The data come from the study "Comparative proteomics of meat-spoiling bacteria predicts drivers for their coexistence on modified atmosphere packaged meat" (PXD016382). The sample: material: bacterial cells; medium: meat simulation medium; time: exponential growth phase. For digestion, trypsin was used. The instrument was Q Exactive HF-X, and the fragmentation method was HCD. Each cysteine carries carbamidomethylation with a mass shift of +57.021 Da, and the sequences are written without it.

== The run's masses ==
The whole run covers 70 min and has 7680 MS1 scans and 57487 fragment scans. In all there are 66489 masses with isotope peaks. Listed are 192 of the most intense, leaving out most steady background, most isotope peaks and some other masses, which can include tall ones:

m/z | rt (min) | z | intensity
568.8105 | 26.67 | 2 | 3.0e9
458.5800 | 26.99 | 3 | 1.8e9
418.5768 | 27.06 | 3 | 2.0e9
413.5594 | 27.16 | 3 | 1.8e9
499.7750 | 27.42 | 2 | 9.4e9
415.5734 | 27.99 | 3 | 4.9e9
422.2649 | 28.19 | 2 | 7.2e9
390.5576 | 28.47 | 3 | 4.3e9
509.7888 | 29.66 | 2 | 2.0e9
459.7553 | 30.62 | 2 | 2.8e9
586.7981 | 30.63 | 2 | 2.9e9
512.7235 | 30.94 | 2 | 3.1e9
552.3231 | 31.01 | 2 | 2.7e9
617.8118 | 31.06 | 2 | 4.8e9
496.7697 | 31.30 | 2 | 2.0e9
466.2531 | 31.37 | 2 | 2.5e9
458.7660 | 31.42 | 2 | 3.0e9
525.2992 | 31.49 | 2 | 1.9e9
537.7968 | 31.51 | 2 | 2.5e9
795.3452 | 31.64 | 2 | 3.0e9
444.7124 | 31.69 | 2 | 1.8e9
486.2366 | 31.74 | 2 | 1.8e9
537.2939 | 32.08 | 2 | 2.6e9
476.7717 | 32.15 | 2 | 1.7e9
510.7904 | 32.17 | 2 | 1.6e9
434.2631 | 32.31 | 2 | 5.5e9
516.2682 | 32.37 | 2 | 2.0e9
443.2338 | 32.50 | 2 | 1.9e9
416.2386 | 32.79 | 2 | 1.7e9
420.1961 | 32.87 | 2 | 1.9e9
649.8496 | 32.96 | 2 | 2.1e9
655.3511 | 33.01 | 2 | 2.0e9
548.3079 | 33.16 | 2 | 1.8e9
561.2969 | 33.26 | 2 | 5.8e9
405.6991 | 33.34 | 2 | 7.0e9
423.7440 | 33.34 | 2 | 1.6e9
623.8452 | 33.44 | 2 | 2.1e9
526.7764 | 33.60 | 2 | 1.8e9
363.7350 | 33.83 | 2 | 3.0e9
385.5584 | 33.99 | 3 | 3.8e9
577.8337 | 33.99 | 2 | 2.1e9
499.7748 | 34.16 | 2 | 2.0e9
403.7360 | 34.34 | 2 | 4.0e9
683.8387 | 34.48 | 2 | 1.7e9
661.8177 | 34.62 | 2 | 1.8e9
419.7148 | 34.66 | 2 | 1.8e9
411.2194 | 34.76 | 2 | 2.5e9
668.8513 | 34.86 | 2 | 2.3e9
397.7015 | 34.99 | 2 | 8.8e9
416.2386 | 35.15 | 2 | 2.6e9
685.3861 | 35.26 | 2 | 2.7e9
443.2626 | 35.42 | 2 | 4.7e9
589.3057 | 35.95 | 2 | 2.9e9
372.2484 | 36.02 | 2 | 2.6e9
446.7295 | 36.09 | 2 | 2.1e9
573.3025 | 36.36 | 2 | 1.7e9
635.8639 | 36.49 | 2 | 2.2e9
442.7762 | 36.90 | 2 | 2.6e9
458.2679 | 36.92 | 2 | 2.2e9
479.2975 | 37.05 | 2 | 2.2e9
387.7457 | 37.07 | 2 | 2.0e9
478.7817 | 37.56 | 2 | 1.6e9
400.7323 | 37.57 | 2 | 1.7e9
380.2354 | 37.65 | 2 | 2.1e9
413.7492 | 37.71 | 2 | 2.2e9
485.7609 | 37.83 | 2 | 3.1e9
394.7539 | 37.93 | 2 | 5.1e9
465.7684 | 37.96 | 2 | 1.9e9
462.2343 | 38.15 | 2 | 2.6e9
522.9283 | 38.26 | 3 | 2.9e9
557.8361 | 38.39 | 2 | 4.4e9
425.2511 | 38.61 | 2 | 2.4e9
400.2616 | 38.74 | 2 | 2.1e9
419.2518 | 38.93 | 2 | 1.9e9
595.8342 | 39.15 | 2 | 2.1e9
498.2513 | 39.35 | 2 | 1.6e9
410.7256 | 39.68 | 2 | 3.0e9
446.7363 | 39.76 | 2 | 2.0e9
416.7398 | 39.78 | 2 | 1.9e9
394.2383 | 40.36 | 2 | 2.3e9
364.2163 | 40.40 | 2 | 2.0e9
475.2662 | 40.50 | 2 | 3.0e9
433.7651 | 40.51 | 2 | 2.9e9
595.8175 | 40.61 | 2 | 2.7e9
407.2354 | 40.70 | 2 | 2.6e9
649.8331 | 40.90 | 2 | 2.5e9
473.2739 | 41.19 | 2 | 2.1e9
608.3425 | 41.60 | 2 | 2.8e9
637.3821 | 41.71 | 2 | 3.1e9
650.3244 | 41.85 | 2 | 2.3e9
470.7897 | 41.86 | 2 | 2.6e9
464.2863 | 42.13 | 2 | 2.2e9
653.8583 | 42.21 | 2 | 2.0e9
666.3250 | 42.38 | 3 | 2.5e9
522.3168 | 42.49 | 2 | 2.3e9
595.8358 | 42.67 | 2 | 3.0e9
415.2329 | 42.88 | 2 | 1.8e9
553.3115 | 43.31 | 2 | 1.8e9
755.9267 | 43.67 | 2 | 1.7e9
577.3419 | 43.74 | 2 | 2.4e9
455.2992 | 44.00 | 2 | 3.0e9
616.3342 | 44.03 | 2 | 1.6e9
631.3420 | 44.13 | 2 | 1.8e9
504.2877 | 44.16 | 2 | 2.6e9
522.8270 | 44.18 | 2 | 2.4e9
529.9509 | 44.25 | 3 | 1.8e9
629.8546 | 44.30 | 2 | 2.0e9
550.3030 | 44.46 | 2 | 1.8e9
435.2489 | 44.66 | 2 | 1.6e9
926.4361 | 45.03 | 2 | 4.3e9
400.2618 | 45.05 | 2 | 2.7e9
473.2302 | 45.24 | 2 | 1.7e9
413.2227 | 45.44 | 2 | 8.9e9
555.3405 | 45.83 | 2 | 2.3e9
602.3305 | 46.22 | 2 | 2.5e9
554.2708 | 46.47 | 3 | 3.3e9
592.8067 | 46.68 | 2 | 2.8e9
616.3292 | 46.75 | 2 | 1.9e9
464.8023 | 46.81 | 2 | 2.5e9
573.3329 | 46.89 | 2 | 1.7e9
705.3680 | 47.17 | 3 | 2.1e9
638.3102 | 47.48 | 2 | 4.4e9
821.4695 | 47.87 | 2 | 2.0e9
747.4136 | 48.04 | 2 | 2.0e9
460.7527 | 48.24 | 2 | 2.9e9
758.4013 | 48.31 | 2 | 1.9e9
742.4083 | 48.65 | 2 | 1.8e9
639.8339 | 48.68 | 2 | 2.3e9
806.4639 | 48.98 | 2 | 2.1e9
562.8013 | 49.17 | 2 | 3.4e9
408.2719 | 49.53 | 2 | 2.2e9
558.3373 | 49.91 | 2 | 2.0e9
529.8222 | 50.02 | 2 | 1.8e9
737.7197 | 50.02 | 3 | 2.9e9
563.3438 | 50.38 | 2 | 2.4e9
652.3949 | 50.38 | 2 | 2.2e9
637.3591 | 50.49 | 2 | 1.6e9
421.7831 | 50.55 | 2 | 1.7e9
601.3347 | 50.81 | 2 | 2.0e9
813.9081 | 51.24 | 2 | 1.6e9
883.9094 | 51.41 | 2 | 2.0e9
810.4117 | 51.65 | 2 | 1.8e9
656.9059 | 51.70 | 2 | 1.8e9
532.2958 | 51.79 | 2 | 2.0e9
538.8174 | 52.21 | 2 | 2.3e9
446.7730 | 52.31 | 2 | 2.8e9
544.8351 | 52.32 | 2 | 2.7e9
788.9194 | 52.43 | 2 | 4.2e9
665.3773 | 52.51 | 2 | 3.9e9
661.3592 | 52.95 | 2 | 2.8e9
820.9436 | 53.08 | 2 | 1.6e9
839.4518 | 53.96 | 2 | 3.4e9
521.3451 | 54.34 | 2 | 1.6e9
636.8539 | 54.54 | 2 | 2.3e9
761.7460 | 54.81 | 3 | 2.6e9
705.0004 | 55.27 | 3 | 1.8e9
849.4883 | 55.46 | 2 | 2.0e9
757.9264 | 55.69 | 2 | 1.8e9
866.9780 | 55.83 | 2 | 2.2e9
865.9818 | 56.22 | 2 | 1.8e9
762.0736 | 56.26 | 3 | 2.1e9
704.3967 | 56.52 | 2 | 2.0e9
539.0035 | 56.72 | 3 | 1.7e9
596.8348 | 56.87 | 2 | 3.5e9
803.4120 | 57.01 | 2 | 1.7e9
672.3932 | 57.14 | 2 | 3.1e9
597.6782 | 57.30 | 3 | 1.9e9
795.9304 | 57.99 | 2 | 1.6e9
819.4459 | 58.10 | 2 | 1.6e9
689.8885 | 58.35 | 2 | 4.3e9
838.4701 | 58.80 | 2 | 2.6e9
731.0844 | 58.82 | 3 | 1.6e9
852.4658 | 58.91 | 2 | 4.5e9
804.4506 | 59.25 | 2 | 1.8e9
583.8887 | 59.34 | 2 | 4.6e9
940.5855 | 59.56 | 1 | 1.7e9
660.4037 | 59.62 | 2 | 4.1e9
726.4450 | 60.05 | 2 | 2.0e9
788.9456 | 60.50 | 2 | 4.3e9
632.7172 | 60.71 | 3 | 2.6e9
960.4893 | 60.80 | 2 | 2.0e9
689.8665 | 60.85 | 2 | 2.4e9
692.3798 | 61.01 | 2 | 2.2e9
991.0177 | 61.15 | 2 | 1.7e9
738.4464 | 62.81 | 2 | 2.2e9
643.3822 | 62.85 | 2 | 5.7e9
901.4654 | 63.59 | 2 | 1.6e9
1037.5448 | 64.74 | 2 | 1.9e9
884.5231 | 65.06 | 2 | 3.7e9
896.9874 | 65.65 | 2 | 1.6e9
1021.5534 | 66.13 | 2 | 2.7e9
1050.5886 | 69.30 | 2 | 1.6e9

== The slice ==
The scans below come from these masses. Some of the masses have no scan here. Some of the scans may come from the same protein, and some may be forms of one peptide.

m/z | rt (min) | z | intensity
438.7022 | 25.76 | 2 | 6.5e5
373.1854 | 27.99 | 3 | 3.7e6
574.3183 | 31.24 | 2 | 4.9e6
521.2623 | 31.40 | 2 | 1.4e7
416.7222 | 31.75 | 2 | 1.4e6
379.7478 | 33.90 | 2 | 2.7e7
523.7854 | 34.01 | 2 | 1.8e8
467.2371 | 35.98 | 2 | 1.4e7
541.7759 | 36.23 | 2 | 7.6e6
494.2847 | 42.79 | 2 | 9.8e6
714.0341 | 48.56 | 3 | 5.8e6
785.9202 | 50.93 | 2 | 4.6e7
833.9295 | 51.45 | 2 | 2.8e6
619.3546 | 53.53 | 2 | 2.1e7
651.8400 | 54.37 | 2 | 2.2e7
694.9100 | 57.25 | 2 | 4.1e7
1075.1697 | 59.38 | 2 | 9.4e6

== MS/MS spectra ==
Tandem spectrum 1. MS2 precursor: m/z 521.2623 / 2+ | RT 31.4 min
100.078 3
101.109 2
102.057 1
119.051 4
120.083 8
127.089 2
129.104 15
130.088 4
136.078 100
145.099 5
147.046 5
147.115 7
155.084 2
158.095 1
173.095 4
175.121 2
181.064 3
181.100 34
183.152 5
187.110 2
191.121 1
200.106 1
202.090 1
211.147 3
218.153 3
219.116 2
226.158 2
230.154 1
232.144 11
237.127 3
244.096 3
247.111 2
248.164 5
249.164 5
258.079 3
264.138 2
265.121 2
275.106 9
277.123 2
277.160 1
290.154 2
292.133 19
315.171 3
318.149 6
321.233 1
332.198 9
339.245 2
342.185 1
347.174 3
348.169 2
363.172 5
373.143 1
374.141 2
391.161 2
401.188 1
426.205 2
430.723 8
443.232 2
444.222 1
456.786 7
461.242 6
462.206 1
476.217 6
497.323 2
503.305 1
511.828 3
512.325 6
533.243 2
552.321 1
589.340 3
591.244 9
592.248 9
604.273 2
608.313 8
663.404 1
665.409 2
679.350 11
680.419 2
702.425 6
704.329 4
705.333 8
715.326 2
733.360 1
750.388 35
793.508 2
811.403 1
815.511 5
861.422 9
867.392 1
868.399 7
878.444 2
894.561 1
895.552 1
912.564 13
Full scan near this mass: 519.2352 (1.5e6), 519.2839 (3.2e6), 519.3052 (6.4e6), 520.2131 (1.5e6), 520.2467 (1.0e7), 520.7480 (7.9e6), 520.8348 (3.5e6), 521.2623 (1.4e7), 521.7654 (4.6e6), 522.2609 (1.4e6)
Proposed peptide: YQAAFENAK (confidence 99%)
From: Zinc ABC transporter substrate-binding protein (CNY62_05500, A0A1D2LNC8)
Peak annotations: 136.08 (imm. Y); 750.39 (y7); 292.13 (b2); 129.10 (y1-H2O); 679.35 (y6); 861.42 (y8-NH3); 332.20 (y3); 275.11 (b2-NH3); 608.31 (y5); 120.08 (imm. F); 430.72 (y8-H2O 2+); 147.12 (y1); 461.24 (y4); 363.17 (b3); 130.09 (y1-NH3); 315.17 (y3-NH3); 244.10 (EN internal); 218.15 (y2); 290.15 (AAF internal); 277.12 (FE internal); 443.23 (y4-H2O); 101.11 (imm. K); 878.44 (y8); 264.14 (a2); 219.12 (AF internal); 733.36 (y7-NH3); 102.06 (imm. E); 462.21 (AFEN internal); 200.11 (QA internal); 191.12 (AF-CO internal)
Apparently also in the isolation window: KPIINNITK, charge 2, m/z 520.83; its peaks: 226.16 (b2); 248.16 (y2); 339.25 (b3); 589.34 (y5); 680.42 (b6); 702.43 (y6); 793.51 (b7); 815.51 (y7); 912.56 (y8)

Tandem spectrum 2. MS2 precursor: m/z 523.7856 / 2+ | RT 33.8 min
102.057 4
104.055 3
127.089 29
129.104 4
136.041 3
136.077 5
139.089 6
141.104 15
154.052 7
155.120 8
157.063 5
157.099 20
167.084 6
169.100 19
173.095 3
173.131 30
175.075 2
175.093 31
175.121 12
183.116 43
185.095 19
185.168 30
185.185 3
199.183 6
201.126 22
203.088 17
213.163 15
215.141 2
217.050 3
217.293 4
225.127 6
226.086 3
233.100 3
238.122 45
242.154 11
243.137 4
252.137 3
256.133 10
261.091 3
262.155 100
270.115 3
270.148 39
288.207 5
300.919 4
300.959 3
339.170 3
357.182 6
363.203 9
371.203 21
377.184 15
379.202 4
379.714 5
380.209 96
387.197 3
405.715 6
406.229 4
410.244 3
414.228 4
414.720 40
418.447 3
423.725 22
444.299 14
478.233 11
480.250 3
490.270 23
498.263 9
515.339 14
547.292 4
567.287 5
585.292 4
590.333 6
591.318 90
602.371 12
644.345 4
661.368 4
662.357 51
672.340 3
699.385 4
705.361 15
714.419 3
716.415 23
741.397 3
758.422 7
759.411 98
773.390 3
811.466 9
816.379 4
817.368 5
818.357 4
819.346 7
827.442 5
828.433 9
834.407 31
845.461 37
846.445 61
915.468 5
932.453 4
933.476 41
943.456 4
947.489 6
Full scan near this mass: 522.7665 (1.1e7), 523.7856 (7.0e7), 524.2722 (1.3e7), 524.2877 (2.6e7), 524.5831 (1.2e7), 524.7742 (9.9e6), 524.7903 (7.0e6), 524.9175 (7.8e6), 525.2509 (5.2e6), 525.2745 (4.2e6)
Proposed peptide: VLENIDTSR (confidence 99%)
From: Zinc ABC transporter substrate-binding protein (CNY62_05500, A0A1D2LNC8)
Peak annotations: 262.16 (y2); 591.32 (y5); 834.41 (y7); 185.17 (a2); 705.36 (y6); 213.16 (b2); 175.12 (y1); 478.23 (y4); 363.20 (y3); 947.49 (y8); 357.18 (LEN internal); 102.06 (imm. E); 339.17 (LEN-H2O internal)
Apparently also in the isolation window: AMENSAGVLR, charge 2, m/z 524.27; its peaks: 203.09 (b2); 288.21 (y2); 444.30 (y4); 515.34 (y5); 602.37 (y6); 716.42 (y7); 845.46 (y8)

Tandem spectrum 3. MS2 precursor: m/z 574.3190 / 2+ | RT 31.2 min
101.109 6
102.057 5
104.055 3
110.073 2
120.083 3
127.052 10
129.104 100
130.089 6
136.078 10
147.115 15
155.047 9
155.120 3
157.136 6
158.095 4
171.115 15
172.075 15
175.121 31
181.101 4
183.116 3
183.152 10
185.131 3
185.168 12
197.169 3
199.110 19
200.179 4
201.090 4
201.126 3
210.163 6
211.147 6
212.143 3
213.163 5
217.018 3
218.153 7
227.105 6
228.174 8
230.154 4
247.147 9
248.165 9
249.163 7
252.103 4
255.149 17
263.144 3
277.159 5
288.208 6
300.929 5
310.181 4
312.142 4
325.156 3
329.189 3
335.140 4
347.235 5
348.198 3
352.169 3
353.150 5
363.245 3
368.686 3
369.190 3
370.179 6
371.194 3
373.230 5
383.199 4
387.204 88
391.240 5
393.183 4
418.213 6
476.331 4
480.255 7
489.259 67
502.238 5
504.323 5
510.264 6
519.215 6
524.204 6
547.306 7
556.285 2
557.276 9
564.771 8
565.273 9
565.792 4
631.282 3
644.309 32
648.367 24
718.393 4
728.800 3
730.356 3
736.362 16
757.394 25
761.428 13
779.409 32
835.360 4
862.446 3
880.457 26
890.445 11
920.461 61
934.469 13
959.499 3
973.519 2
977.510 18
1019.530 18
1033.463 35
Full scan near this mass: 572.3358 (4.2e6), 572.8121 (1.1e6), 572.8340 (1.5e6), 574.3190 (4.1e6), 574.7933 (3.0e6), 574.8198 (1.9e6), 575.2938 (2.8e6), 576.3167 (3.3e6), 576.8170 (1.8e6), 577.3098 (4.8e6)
Proposed peptide: KVYLAADPDR (confidence 99%)
From: DNA topoisomerase 1 (topA, A0A1D2KVS2)
Peak annotations: 387.20 (y3); 920.46 (y8); 644.31 (y6); 175.12 (y1); 757.39 (y7); 1019.53 (y9); 761.43 (b7); 136.08 (imm. Y); 228.17 (b2); 370.18 (y3-NH3); 101.11 (a1); 510.26 (y9 2+); 210.16 (b2-H2O); 211.15 (b2-NH3); 373.23 (b3-H2O); 504.32 (b4); 502.24 (y4); 391.24 (b3); 200.18 (a2); 476.33 (a4); 158.10 (y1-NH3); 363.25 (a3); 369.19 (y3-H2O); 348.20 (YLA internal); 973.52 (b9)
Apparently also in the isolation window: GNPTMTAEVTK, charge 2, m/z 574.79; its peaks: 147.12 (y1); 172.08 (b2); 248.17 (y2); 347.24 (y3); 648.37 (y6); 779.41 (y7); 880.46 (y8); 977.51 (y9)

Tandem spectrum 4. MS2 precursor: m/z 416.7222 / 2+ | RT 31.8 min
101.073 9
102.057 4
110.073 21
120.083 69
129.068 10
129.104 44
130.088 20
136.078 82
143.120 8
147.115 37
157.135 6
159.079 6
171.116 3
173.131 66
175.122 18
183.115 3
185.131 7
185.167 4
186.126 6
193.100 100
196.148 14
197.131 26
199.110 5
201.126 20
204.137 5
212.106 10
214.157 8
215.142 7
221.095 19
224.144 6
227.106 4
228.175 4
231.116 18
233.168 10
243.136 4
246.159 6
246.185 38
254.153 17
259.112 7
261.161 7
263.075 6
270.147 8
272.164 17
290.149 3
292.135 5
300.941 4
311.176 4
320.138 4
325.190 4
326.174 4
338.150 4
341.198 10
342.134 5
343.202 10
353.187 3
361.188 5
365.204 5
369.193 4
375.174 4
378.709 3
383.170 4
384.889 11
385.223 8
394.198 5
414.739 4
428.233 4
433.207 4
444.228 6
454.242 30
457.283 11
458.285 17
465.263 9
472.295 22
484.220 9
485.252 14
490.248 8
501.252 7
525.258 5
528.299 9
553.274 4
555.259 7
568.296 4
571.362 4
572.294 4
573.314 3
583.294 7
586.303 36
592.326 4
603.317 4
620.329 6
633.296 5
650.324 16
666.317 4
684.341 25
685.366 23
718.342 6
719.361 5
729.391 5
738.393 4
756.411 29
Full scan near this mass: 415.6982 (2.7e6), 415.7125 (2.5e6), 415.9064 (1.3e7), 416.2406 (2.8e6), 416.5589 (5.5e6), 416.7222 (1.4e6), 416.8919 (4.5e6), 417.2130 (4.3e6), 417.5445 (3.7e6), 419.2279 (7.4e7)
Proposed peptide: LDELDAR at M+1 (confidence 60%)
From: Zinc ABC transporter substrate-binding protein (CNY62_05500, A0A1D2LNC8), if the peptide is right
Peak annotations: 201.13 (a2); 175.12 (y1); 718.34 (y6); 246.16 (y2); 361.19 (y3); 102.06 (imm. E); 603.32 (y5)

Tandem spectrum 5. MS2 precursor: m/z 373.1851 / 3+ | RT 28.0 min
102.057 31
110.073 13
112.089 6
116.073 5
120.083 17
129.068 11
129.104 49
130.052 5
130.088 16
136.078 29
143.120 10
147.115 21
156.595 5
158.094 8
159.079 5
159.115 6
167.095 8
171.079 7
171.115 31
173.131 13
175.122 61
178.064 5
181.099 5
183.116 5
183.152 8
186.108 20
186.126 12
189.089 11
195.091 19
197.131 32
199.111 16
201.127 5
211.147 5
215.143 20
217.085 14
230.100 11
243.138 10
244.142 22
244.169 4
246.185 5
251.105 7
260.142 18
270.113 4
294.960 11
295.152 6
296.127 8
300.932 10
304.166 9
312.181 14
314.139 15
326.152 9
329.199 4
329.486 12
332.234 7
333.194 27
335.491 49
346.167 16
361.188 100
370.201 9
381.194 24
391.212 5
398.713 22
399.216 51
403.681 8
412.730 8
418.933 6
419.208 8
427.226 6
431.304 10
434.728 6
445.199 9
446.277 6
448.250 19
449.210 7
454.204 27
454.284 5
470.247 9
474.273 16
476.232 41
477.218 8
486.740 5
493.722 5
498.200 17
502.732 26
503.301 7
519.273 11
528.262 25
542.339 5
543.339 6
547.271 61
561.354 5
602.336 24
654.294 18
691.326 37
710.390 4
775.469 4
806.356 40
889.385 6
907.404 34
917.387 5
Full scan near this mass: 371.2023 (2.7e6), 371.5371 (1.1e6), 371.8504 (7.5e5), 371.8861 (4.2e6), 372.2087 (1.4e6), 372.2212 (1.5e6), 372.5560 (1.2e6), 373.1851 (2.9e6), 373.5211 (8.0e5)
Proposed peptide: LPTDYESHR (confidence 99%)
From: Putative dioxygenase glyoxylase family protein (BTBSAS_250009, A0A2X0S7D8)
Peak annotations: 175.12 (y1); 399.22 (y3); 335.49 (y8 3+); 691.33 (y5); 907.40 (y7); 102.06 (imm. E); 136.08 (imm. Y); 454.20 (y7 2+); 502.73 (y8 2+); 528.26 (y4); 346.17 (y5 2+); 314.14 (PTD internal); 312.18 (y2); 110.07 (imm. H); 445.20 (y7-H2O 2+); 403.68 (y6 2+); 158.09 (y1-NH3); 183.15 (a2); 296.13 (PTD-H2O internal); 295.15 (y2-NH3); 427.23 (b4); 112.09 (imm. R-NH3); 889.39 (y7-H2O); 493.72 (y8-H2O 2+); 211.15 (b2); 156.60 (y2 2+)

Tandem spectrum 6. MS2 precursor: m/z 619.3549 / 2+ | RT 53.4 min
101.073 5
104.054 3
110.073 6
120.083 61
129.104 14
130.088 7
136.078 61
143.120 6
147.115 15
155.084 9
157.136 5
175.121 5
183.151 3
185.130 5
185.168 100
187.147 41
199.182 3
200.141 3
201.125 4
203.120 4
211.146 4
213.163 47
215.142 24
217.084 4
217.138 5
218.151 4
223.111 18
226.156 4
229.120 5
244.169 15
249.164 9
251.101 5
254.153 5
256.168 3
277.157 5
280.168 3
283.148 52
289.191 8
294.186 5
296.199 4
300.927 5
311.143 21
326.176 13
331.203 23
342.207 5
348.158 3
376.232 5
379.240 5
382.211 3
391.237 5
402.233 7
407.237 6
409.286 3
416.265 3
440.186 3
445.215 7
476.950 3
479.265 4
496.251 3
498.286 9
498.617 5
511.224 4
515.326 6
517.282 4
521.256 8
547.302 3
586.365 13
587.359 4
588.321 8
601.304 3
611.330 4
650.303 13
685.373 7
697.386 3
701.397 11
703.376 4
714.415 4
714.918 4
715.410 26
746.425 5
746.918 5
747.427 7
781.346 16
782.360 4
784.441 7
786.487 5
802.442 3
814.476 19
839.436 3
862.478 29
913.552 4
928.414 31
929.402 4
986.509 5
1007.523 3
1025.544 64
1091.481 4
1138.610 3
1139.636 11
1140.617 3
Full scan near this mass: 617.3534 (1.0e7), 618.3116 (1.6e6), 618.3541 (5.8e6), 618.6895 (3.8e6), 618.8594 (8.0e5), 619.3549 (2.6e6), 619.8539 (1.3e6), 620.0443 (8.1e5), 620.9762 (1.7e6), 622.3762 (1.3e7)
Proposed peptide: VIYFEALASPK (confidence 99%)
From: Zinc ABC transporter substrate-binding protein (CNY62_05500, A0A1D2LNC8)
Peak annotations: 185.17 (a2); 1025.54 (y9); 136.08 (imm. Y); 120.08 (imm. F); 213.16 (b2); 862.48 (y8); 715.41 (y7); 331.20 (y3); 147.12 (y1); 244.17 (y2); 129.10 (y1-H2O); 586.37 (y6); 249.16 (y5-H2O 2+); 130.09 (y1-NH3); 515.33 (y5); 376.23 (b3); 157.14 (AL-CO internal); 185.13 (AL internal); 277.16 (IY internal); 226.16 (y2-H2O); 511.22 (YFEA internal); 348.16 (FEA internal); 440.19 (YFE internal); 256.17 (ALA internal)
Apparently also in the isolation window: FYFMEMNTR, charge 2, m/z 619.78; its peaks: 175.12 (y1); 311.14 (b2); 521.26 (y4); 650.30 (y5); 781.35 (y6); 928.41 (y7); 1091.48 (y8)

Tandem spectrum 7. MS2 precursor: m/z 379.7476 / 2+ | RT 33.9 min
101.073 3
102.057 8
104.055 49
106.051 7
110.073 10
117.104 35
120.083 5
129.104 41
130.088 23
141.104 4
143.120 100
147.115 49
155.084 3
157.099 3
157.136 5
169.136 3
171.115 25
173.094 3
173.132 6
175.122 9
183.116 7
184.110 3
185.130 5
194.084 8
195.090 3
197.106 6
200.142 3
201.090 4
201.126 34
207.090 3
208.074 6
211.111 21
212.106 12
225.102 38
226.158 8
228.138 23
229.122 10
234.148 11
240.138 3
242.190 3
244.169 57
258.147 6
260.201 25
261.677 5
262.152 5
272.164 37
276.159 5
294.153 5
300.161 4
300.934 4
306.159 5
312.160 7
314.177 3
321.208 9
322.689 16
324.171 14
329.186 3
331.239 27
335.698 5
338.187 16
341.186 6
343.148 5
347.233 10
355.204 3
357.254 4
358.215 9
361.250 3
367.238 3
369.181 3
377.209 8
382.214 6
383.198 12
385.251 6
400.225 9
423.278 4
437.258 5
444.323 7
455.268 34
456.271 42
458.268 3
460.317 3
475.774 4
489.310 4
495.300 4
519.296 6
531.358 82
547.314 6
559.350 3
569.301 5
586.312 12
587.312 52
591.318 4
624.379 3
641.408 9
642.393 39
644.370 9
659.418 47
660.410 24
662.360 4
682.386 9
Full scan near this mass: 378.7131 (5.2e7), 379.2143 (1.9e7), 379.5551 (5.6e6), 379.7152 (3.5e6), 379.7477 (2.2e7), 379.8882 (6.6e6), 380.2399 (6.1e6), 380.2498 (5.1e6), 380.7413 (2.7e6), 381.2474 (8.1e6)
Proposed peptide: VQSIALK (confidence 98%)
From: DNA topoisomerase 1 (topA, A0A1D2KVS2)
Peak annotations: 531.36 (y5); 147.12 (y1); 659.42 (y6); 129.10 (y1-H2O); 642.39 (y6-NH3); 272.16 (SIA internal); 331.24 (y3); 260.20 (y2); 130.09 (y1-NH3); 228.14 (b2); 211.11 (b2-NH3); 641.41 (y6-H2O); 400.23 (QSIA internal); 321.21 (y6-H2O 2+); 444.32 (y4); 385.25 (SIAL internal); 101.07 (imm. Q); 200.14 (a2); 329.19 (QSI internal); 242.19 (y2-H2O)

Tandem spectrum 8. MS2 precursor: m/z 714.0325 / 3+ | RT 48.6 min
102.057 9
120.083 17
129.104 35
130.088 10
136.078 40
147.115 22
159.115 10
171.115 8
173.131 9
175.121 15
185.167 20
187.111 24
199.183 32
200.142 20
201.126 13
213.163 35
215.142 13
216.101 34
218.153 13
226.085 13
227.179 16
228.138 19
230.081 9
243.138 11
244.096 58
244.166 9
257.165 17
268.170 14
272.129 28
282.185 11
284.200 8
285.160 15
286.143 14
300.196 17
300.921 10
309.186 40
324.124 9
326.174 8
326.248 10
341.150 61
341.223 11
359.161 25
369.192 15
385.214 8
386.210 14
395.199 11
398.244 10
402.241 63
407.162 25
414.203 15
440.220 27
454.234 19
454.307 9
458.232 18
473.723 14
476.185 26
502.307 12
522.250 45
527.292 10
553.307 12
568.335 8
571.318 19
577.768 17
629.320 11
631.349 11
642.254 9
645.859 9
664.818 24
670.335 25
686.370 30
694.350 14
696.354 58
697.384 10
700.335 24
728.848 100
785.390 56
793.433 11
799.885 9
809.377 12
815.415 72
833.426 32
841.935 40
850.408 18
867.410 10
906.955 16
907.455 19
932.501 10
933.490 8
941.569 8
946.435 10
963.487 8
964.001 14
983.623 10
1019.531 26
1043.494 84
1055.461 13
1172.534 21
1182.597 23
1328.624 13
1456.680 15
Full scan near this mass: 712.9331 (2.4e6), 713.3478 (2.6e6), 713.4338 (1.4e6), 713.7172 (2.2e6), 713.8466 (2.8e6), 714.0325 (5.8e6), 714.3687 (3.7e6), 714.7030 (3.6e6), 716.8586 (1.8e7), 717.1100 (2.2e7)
Proposed peptide: GDVSVLIGAGVEPHDYEPSAK (confidence 99%)
From: Zinc ABC transporter substrate-binding protein (CNY62_05500, A0A1D2LNC8)
Peak annotations: 728.85 (y14 2+); 1043.49 (y9); 402.24 (y4); 341.15 (b4-H2O); 785.39 (y15 2+); 522.25 (y9 2+); 136.08 (imm. Y); 841.94 (y16 2+); 129.10 (y1-H2O); 213.16 (VL internal); 833.43 (y16-NH3 2+); 199.18 (LI-CO internal); 272.13 (b3); 440.22 (b5-H2O); 359.16 (b4); 187.11 (VS internal); 664.82 (y12 2+); 700.34 (y13 2+); 147.12 (y1); 1172.53 (y10); 185.17 (VL-CO internal); 200.14 (y2-H2O); 571.32 (b6); 228.14 (AGV internal); 458.23 (b5); 300.20 (SVL internal); 577.77 (y10-H2O 2+); 227.18 (LI internal); 285.16 (GAGV internal); 1456.68 (y14); 286.14 (GVE internal); 694.35 (y6); 473.72 (y8 2+); 1328.62 (y12); 218.15 (y2); 201.13 (y2-NH3); 553.31 (b6-H2O); 809.38 (y7); 282.19 (SVL-H2O internal); 326.25 (VLI internal); 946.44 (y8); 159.12 (VS-CO internal); 130.09 (y1-NH3); 102.06 (imm. E); 171.12 (IG internal); 326.17 (VEP internal); 284.20 (LIG internal); 385.21 (y4-NH3)

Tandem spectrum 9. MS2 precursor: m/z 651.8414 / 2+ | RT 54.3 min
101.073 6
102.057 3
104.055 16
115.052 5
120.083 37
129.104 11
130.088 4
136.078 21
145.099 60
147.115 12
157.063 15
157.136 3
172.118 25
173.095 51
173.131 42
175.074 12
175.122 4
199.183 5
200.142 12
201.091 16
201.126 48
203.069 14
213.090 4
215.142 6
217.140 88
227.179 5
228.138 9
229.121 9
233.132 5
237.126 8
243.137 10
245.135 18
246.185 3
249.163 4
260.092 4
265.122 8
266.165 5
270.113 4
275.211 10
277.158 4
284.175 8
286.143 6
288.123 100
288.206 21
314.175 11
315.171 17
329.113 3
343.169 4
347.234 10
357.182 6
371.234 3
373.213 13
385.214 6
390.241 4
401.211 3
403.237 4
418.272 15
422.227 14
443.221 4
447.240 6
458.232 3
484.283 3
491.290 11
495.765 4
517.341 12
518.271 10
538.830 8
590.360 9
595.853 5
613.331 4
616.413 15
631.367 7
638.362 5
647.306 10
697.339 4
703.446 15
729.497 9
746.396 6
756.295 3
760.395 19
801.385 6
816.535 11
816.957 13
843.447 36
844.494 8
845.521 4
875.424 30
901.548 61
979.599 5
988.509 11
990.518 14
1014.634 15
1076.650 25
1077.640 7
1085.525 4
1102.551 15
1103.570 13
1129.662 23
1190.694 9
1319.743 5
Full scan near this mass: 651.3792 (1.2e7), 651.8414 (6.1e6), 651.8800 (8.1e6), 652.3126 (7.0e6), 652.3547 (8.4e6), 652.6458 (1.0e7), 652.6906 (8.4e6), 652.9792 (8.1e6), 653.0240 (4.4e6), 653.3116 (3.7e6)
Proposed peptide: SLNLDLEDDLR (confidence 99%)
From: DNA topoisomerase 1 (topA, A0A1D2KVS2)
Peak annotations: 201.13 (b2); 173.13 (a2); 875.42 (y7); 288.21 (y2); 760.40 (y6); 315.17 (b3); 1102.55 (y9); 988.51 (y8); 647.31 (y5); 638.36 (b6-H2O); 1085.53 (y9-NH3); 403.24 (y3); 175.12 (y1); 102.06 (imm. E)

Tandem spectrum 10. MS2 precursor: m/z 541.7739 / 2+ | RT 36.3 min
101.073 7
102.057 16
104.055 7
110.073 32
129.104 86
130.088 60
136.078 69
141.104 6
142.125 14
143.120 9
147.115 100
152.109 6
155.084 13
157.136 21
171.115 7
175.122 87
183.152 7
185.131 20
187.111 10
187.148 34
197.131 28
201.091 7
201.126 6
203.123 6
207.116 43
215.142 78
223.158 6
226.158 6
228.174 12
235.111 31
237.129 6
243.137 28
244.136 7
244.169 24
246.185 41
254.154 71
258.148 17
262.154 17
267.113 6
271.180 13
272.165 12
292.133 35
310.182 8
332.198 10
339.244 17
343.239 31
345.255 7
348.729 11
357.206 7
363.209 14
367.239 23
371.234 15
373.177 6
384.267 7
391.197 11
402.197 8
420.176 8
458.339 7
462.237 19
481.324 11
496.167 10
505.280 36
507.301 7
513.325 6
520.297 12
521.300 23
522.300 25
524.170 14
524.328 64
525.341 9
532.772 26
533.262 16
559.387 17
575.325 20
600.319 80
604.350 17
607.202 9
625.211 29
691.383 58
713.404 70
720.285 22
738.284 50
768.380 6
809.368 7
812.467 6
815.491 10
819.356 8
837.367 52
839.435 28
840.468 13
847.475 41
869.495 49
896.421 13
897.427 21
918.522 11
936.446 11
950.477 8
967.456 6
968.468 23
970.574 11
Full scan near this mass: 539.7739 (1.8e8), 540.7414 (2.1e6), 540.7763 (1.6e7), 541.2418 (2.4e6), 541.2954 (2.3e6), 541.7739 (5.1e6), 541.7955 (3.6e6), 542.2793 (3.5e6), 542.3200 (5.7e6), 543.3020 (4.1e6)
Proposed peptide: CN(-nh3)EHTLVVK (confidence 75%)
From: DNA topoisomerase 1 (topA, A0A1D2KVS2), if the peptide is right
Peak annotations: 147.12 (y1); 129.10 (y1-H2O); 130.09 (y1-NH3); 837.37 (b7); 246.19 (y2); 110.07 (imm. H); 625.21 (b5); 532.77 (parent-H2O 2+); 720.29 (b6-H2O); 559.39 (y5); 533.26 (parent-NH3 2+); 102.06 (imm. E); 524.17 (b4); 228.17 (y2-H2O); 348.73 (y6 2+); 936.45 (b8); 496.17 (a4); 607.20 (b5-H2O); 819.36 (b7-H2O); 809.37 (a7); 458.34 (y4); 345.26 (y3)

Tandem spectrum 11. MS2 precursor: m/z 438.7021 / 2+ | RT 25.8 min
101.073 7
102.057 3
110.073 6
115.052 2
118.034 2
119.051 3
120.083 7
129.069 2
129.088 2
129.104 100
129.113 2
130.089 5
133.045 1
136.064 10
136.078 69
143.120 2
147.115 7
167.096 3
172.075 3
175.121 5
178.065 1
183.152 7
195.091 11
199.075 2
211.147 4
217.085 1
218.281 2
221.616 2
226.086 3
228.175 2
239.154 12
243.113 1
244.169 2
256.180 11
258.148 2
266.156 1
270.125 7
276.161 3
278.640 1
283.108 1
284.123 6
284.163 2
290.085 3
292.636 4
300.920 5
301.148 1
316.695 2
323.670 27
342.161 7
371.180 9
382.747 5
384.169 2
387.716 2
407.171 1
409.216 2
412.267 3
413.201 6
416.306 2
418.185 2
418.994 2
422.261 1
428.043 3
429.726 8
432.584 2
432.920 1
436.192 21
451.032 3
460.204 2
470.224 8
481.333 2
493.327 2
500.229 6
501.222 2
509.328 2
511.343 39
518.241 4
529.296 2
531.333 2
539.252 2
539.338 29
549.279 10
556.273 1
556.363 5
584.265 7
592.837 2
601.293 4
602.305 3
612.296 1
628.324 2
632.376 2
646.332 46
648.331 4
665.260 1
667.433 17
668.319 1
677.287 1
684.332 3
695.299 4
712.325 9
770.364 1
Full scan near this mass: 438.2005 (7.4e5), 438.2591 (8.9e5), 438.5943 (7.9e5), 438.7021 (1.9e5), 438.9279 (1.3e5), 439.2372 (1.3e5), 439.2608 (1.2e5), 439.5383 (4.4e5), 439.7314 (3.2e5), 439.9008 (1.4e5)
Proposed peptide: (pyro)-QSELCEK (confidence 65%)
From: Probable nitronate monooxygenase (fabK, A0A2R8A060, Carnobacterium divergens), if the peptide is right
Peak annotations: 129.10 (y1-H2O); 436.19 (y3); 549.28 (y4); 147.12 (y1); 101.07 (imm. Q); 130.09 (y1-NH3); 102.06 (imm. E); 276.16 (y2); 199.08 (b2); 418.19 (y3-H2O); 258.15 (y2-H2O); 133.05 (imm. C(cam))

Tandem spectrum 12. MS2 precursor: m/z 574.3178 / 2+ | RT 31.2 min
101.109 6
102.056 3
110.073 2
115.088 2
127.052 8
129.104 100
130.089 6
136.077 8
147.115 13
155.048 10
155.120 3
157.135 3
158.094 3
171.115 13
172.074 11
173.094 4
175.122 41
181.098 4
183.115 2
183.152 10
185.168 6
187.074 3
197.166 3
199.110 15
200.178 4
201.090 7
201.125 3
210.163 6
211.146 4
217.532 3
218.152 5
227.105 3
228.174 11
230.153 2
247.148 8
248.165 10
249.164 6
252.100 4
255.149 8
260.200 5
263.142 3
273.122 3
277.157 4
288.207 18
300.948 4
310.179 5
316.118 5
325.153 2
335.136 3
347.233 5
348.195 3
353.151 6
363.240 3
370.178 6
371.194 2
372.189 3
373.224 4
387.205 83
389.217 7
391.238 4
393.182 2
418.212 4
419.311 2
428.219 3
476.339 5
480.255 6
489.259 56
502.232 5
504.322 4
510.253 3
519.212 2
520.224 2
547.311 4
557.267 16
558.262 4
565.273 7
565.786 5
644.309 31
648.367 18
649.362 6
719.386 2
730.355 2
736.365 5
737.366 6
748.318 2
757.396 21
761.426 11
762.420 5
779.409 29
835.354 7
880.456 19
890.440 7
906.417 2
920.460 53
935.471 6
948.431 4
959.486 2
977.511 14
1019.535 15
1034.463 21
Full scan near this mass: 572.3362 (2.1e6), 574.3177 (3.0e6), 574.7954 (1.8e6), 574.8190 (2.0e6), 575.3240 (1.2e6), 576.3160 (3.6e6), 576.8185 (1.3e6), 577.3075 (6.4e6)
The same precursor as scan 3 and at about the same time. The peaks in common include that scan's b7, y1, y3, y4, y6, y7, y8 and y9.
Proposed peptide: KVYLAADPDR (confidence 99%)
From: DNA topoisomerase 1 (topA, A0A1D2KVS2)
Peak annotations: 387.21 (y3); 920.46 (y8); 175.12 (y1); 644.31 (y6); 757.40 (y7); 1019.54 (y9); 228.17 (b2); 761.43 (b7); 136.08 (imm. Y); 370.18 (y3-NH3); 210.16 (b2-H2O); 101.11 (a1); 502.23 (y4); 211.15 (b2-NH3); 391.24 (b3); 200.18 (a2); 504.32 (b4); 373.22 (b3-H2O); 273.12 (y2-NH3); 158.09 (y1-NH3); 363.24 (a3); 348.20 (YLA internal)
Apparently also in the isolation window: GNPTMTAEVTK, charge 2, m/z 574.79; its peaks: 147.12 (y1); 172.07 (b2); 248.17 (y2); 347.23 (y3); 648.37 (y6); 779.41 (y7); 880.46 (y8); 977.51 (y9)

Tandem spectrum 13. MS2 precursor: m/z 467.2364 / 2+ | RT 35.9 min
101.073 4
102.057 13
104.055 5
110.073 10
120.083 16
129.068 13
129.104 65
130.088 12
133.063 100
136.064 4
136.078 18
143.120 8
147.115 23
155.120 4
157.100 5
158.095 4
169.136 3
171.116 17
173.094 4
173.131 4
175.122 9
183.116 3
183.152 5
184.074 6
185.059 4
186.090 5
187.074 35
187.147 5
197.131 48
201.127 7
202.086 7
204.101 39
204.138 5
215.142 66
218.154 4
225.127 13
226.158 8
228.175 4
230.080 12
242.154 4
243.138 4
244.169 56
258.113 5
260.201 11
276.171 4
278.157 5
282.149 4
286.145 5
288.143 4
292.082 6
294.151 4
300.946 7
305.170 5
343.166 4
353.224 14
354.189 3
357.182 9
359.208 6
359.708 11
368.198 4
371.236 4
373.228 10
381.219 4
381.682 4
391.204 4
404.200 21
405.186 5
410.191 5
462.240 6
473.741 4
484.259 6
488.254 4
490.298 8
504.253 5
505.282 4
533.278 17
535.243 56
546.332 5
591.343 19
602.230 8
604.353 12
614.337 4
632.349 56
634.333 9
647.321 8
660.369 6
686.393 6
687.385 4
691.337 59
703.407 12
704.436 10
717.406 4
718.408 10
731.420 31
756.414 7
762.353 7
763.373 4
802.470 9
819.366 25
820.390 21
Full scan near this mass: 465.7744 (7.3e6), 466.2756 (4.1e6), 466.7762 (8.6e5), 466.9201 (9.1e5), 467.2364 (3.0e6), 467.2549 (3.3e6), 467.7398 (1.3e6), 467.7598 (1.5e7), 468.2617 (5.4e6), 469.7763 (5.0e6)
Proposed peptide: EIGVMCPK (confidence 98%)
From: DNA topoisomerase 1 (topA, A0A1D2KVS2)
Peak annotations: 215.14 (a2); 129.10 (y1-H2O); 691.34 (y6); 535.24 (y4); 244.17 (y2); 147.12 (y1); 404.20 (y3); 225.13 (b2-H2O); 102.06 (a1); 130.09 (y1-NH3); 226.16 (y2-H2O); 104.06 (imm. M); 243.14 (b2); 288.14 (GVM internal); 282.15 (b3-H2O); 381.22 (b4-H2O)

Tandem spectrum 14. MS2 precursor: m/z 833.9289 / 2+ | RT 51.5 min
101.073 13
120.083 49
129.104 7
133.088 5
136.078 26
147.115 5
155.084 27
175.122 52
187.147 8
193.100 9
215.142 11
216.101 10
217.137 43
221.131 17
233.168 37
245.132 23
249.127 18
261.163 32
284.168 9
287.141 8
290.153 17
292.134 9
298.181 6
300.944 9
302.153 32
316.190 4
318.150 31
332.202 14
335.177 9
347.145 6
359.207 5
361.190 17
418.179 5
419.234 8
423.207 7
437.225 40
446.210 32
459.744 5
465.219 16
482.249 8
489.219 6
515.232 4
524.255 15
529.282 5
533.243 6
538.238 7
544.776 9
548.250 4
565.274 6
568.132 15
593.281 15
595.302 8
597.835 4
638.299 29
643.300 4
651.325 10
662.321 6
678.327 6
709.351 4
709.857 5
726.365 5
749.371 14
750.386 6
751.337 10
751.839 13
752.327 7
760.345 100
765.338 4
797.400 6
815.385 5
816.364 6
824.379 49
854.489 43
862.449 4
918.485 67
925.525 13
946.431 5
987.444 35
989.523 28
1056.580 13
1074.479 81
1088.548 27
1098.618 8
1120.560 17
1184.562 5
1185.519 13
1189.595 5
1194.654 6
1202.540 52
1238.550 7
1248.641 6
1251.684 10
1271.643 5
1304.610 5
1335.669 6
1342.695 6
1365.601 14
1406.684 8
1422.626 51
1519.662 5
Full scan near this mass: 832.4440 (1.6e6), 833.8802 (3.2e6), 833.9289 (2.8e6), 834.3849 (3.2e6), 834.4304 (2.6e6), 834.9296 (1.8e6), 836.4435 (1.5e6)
Proposed peptide: FIASQMAPAVLDTM(ox)R (confidence 99%)
From: DNA topoisomerase 1 (topA, A0A1D2KVS2)
Peak annotations: 918.49 (y8); 175.12 (y1); 120.08 (imm. F); 854.49 (y8-CH4SO); 233.17 (a2); 261.16 (b2); 989.52 (y9); 1120.56 (y10); 332.20 (b3); 749.37 (b7); 925.53 (y9-CH4SO); 101.07 (imm. Q); 651.33 (y5); 419.23 (b4); 287.14 (ASQ internal); 1406.68 (y13); 423.21 (y3); 538.24 (y4); 1342.70 (y13-CH4SO); 678.33 (b6); 1335.67 (y12); 1248.64 (y11); 750.39 (y6); 347.15 (SQM internal); 459.74 (y8 2+); 359.21 (y3-CH4SO); 418.18 (ASQM internal); 529.28 (b5-H2O)

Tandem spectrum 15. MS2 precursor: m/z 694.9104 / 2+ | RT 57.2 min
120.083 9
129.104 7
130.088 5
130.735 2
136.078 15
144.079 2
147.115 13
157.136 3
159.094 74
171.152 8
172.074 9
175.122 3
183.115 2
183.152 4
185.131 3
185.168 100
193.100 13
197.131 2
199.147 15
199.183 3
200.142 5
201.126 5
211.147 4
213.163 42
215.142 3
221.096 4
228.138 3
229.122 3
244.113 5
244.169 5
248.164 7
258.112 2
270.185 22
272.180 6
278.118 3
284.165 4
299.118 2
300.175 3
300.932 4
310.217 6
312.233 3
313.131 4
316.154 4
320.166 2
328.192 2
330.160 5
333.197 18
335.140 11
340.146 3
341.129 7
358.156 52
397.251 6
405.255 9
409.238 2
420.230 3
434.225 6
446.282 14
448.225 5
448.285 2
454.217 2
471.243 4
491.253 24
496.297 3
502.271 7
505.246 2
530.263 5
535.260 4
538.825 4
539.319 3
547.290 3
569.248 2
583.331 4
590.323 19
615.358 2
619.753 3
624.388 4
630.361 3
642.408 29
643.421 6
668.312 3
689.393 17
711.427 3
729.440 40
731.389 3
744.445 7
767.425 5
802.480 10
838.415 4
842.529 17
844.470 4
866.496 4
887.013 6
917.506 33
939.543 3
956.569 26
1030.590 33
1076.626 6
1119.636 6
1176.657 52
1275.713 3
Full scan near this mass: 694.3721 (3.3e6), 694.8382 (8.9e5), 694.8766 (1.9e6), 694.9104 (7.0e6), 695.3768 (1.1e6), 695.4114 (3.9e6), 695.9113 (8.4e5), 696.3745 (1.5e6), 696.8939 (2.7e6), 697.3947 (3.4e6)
Proposed peptide: LVGYNISPVLWK (confidence 99%)
From: DNA topoisomerase 1 (topA, A0A1D2KVS2)
Peak annotations: 185.17 (a2); 159.09 (imm. W); 1176.66 (y10); 213.16 (b2); 729.44 (y6); 642.41 (y5); 956.57 (y8); 270.19 (b3); 333.20 (y2); 842.53 (y7); 136.08 (imm. Y); 446.28 (y3); 147.12 (y1); 193.10 (GY-CO internal); 335.14 (GYN internal); 129.10 (y1-H2O); 310.22 (PVL internal); 272.18 (LW-CO internal); 397.25 (ISPV internal); 1119.64 (y9); 448.23 (GYNI internal); 530.26 (b5-NH3); 130.09 (y1-NH3); 201.13 (IS internal); 200.14 (NI-CO internal); 221.10 (GY internal); 844.47 (b8); 284.17 (SPV internal); 278.12 (YN internal); 547.29 (b5); 228.14 (NI internal); 300.18 (LW internal); 711.43 (y6-H2O); 496.30 (PVLW internal); 939.54 (y8-NH3); 183.12 (IS-H2O internal); 197.13 (PV internal); 320.17 (VGY internal)
Apparently also in the isolation window: NGWIDIVVGGETK, charge 2, m/z 694.38; its peaks: 172.07 (b2); 248.16 (y2); 358.16 (b3); 471.24 (b4); 491.25 (y5); 590.32 (y6); 689.39 (y7); 802.48 (y8); 917.51 (y9); 1030.59 (y10)

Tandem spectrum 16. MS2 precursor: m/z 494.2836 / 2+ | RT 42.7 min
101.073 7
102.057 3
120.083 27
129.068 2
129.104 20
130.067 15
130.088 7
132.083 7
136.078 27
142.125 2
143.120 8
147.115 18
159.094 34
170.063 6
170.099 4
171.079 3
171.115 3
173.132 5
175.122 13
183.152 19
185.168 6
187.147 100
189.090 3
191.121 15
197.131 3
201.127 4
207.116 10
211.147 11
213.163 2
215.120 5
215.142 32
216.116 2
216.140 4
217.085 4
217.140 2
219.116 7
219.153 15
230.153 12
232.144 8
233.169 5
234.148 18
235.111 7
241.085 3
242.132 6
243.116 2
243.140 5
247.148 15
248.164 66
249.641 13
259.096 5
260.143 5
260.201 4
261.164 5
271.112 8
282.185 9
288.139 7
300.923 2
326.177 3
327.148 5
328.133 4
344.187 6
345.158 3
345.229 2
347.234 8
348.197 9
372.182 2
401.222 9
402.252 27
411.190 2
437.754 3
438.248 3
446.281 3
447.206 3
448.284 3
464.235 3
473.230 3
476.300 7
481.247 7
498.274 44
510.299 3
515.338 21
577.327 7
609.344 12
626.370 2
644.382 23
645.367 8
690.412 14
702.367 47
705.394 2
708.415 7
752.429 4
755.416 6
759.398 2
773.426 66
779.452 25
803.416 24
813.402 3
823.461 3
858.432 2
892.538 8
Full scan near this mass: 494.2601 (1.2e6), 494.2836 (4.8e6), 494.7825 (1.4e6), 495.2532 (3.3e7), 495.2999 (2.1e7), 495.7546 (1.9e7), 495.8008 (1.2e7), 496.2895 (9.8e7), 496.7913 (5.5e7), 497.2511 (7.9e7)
Proposed peptide: TLEEIGIGR (confidence 99%)
From: DNA topoisomerase 1 (topA, A0A1D2KVS2)
Peak annotations: 187.15 (a2); 773.43 (y7); 215.14 (b2); 402.25 (y4); 644.38 (y6); 515.34 (y5); 175.12 (y1); 232.14 (y2); 344.19 (b3); 755.42 (y7-H2O); 215.12 (y2-NH3); 473.23 (b4); 102.06 (imm. E); 197.13 (b2-H2O); 326.18 (b3-H2O); 626.37 (y6-H2O); 372.18 (LEE internal); 345.23 (y3)

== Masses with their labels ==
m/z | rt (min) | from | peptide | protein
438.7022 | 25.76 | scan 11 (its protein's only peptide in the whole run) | (pyro)-QSELCEK (uncertain) | fabK, if the peptide is right (rests on one peptide)
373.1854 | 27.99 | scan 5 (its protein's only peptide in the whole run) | LPTDYESHR | Putative dioxygenase glyoxylase family protein (A0A2X0S7D8) (rests on one peptide)
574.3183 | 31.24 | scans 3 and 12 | KVYLAADPDR | topA
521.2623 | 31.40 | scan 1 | YQAAFENAK | Zinc ABC transporter substrate-binding protein (A0A1D2LNC8)
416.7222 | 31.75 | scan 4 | LDELDAR at M+1 (uncertain) | Zinc ABC transporter substrate-binding protein (A0A1D2LNC8), if the peptide is right
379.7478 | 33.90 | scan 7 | VQSIALK | topA
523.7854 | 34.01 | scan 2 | VLENIDTSR | Zinc ABC transporter substrate-binding protein (A0A1D2LNC8)
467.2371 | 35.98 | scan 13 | EIGVMCPK | topA
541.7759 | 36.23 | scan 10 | CN(-nh3)EHTLVVK (uncertain) | topA, if the peptide is right
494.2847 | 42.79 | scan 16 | TLEEIGIGR | topA
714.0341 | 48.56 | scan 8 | GDVSVLIGAGVEPHDYEPSAK | Zinc ABC transporter substrate-binding protein (A0A1D2LNC8)
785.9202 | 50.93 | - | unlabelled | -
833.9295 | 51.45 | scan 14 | FIASQMAPAVLDTM(ox)R | topA
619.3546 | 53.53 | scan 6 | VIYFEALASPK | Zinc ABC transporter substrate-binding protein (A0A1D2LNC8)
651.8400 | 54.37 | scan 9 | SLNLDLEDDLR | topA
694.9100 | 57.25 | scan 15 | LVGYNISPVLWK | topA
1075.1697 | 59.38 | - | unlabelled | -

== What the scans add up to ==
- Scans 1, 2, 6 and 8: 4 peptides of Zinc ABC transporter substrate-binding protein (CNY62_05500, A0A1D2LNC8). These scans cover residues 57-77, 102-110, 209-217 and 270-280 of its 329 residues. Scan 4 may belong here too.
- Scans 3, 7, 9, 12, 13, 14, 15 and 16: 7 peptides of DNA topoisomerase 1 (topA, A0A1D2KVS2). These scans cover residues 76-85, 97-107, 145-156, 167-173, 378-392, 468-476 and 614-621 of its 692 residues. Scan 10 may belong here too.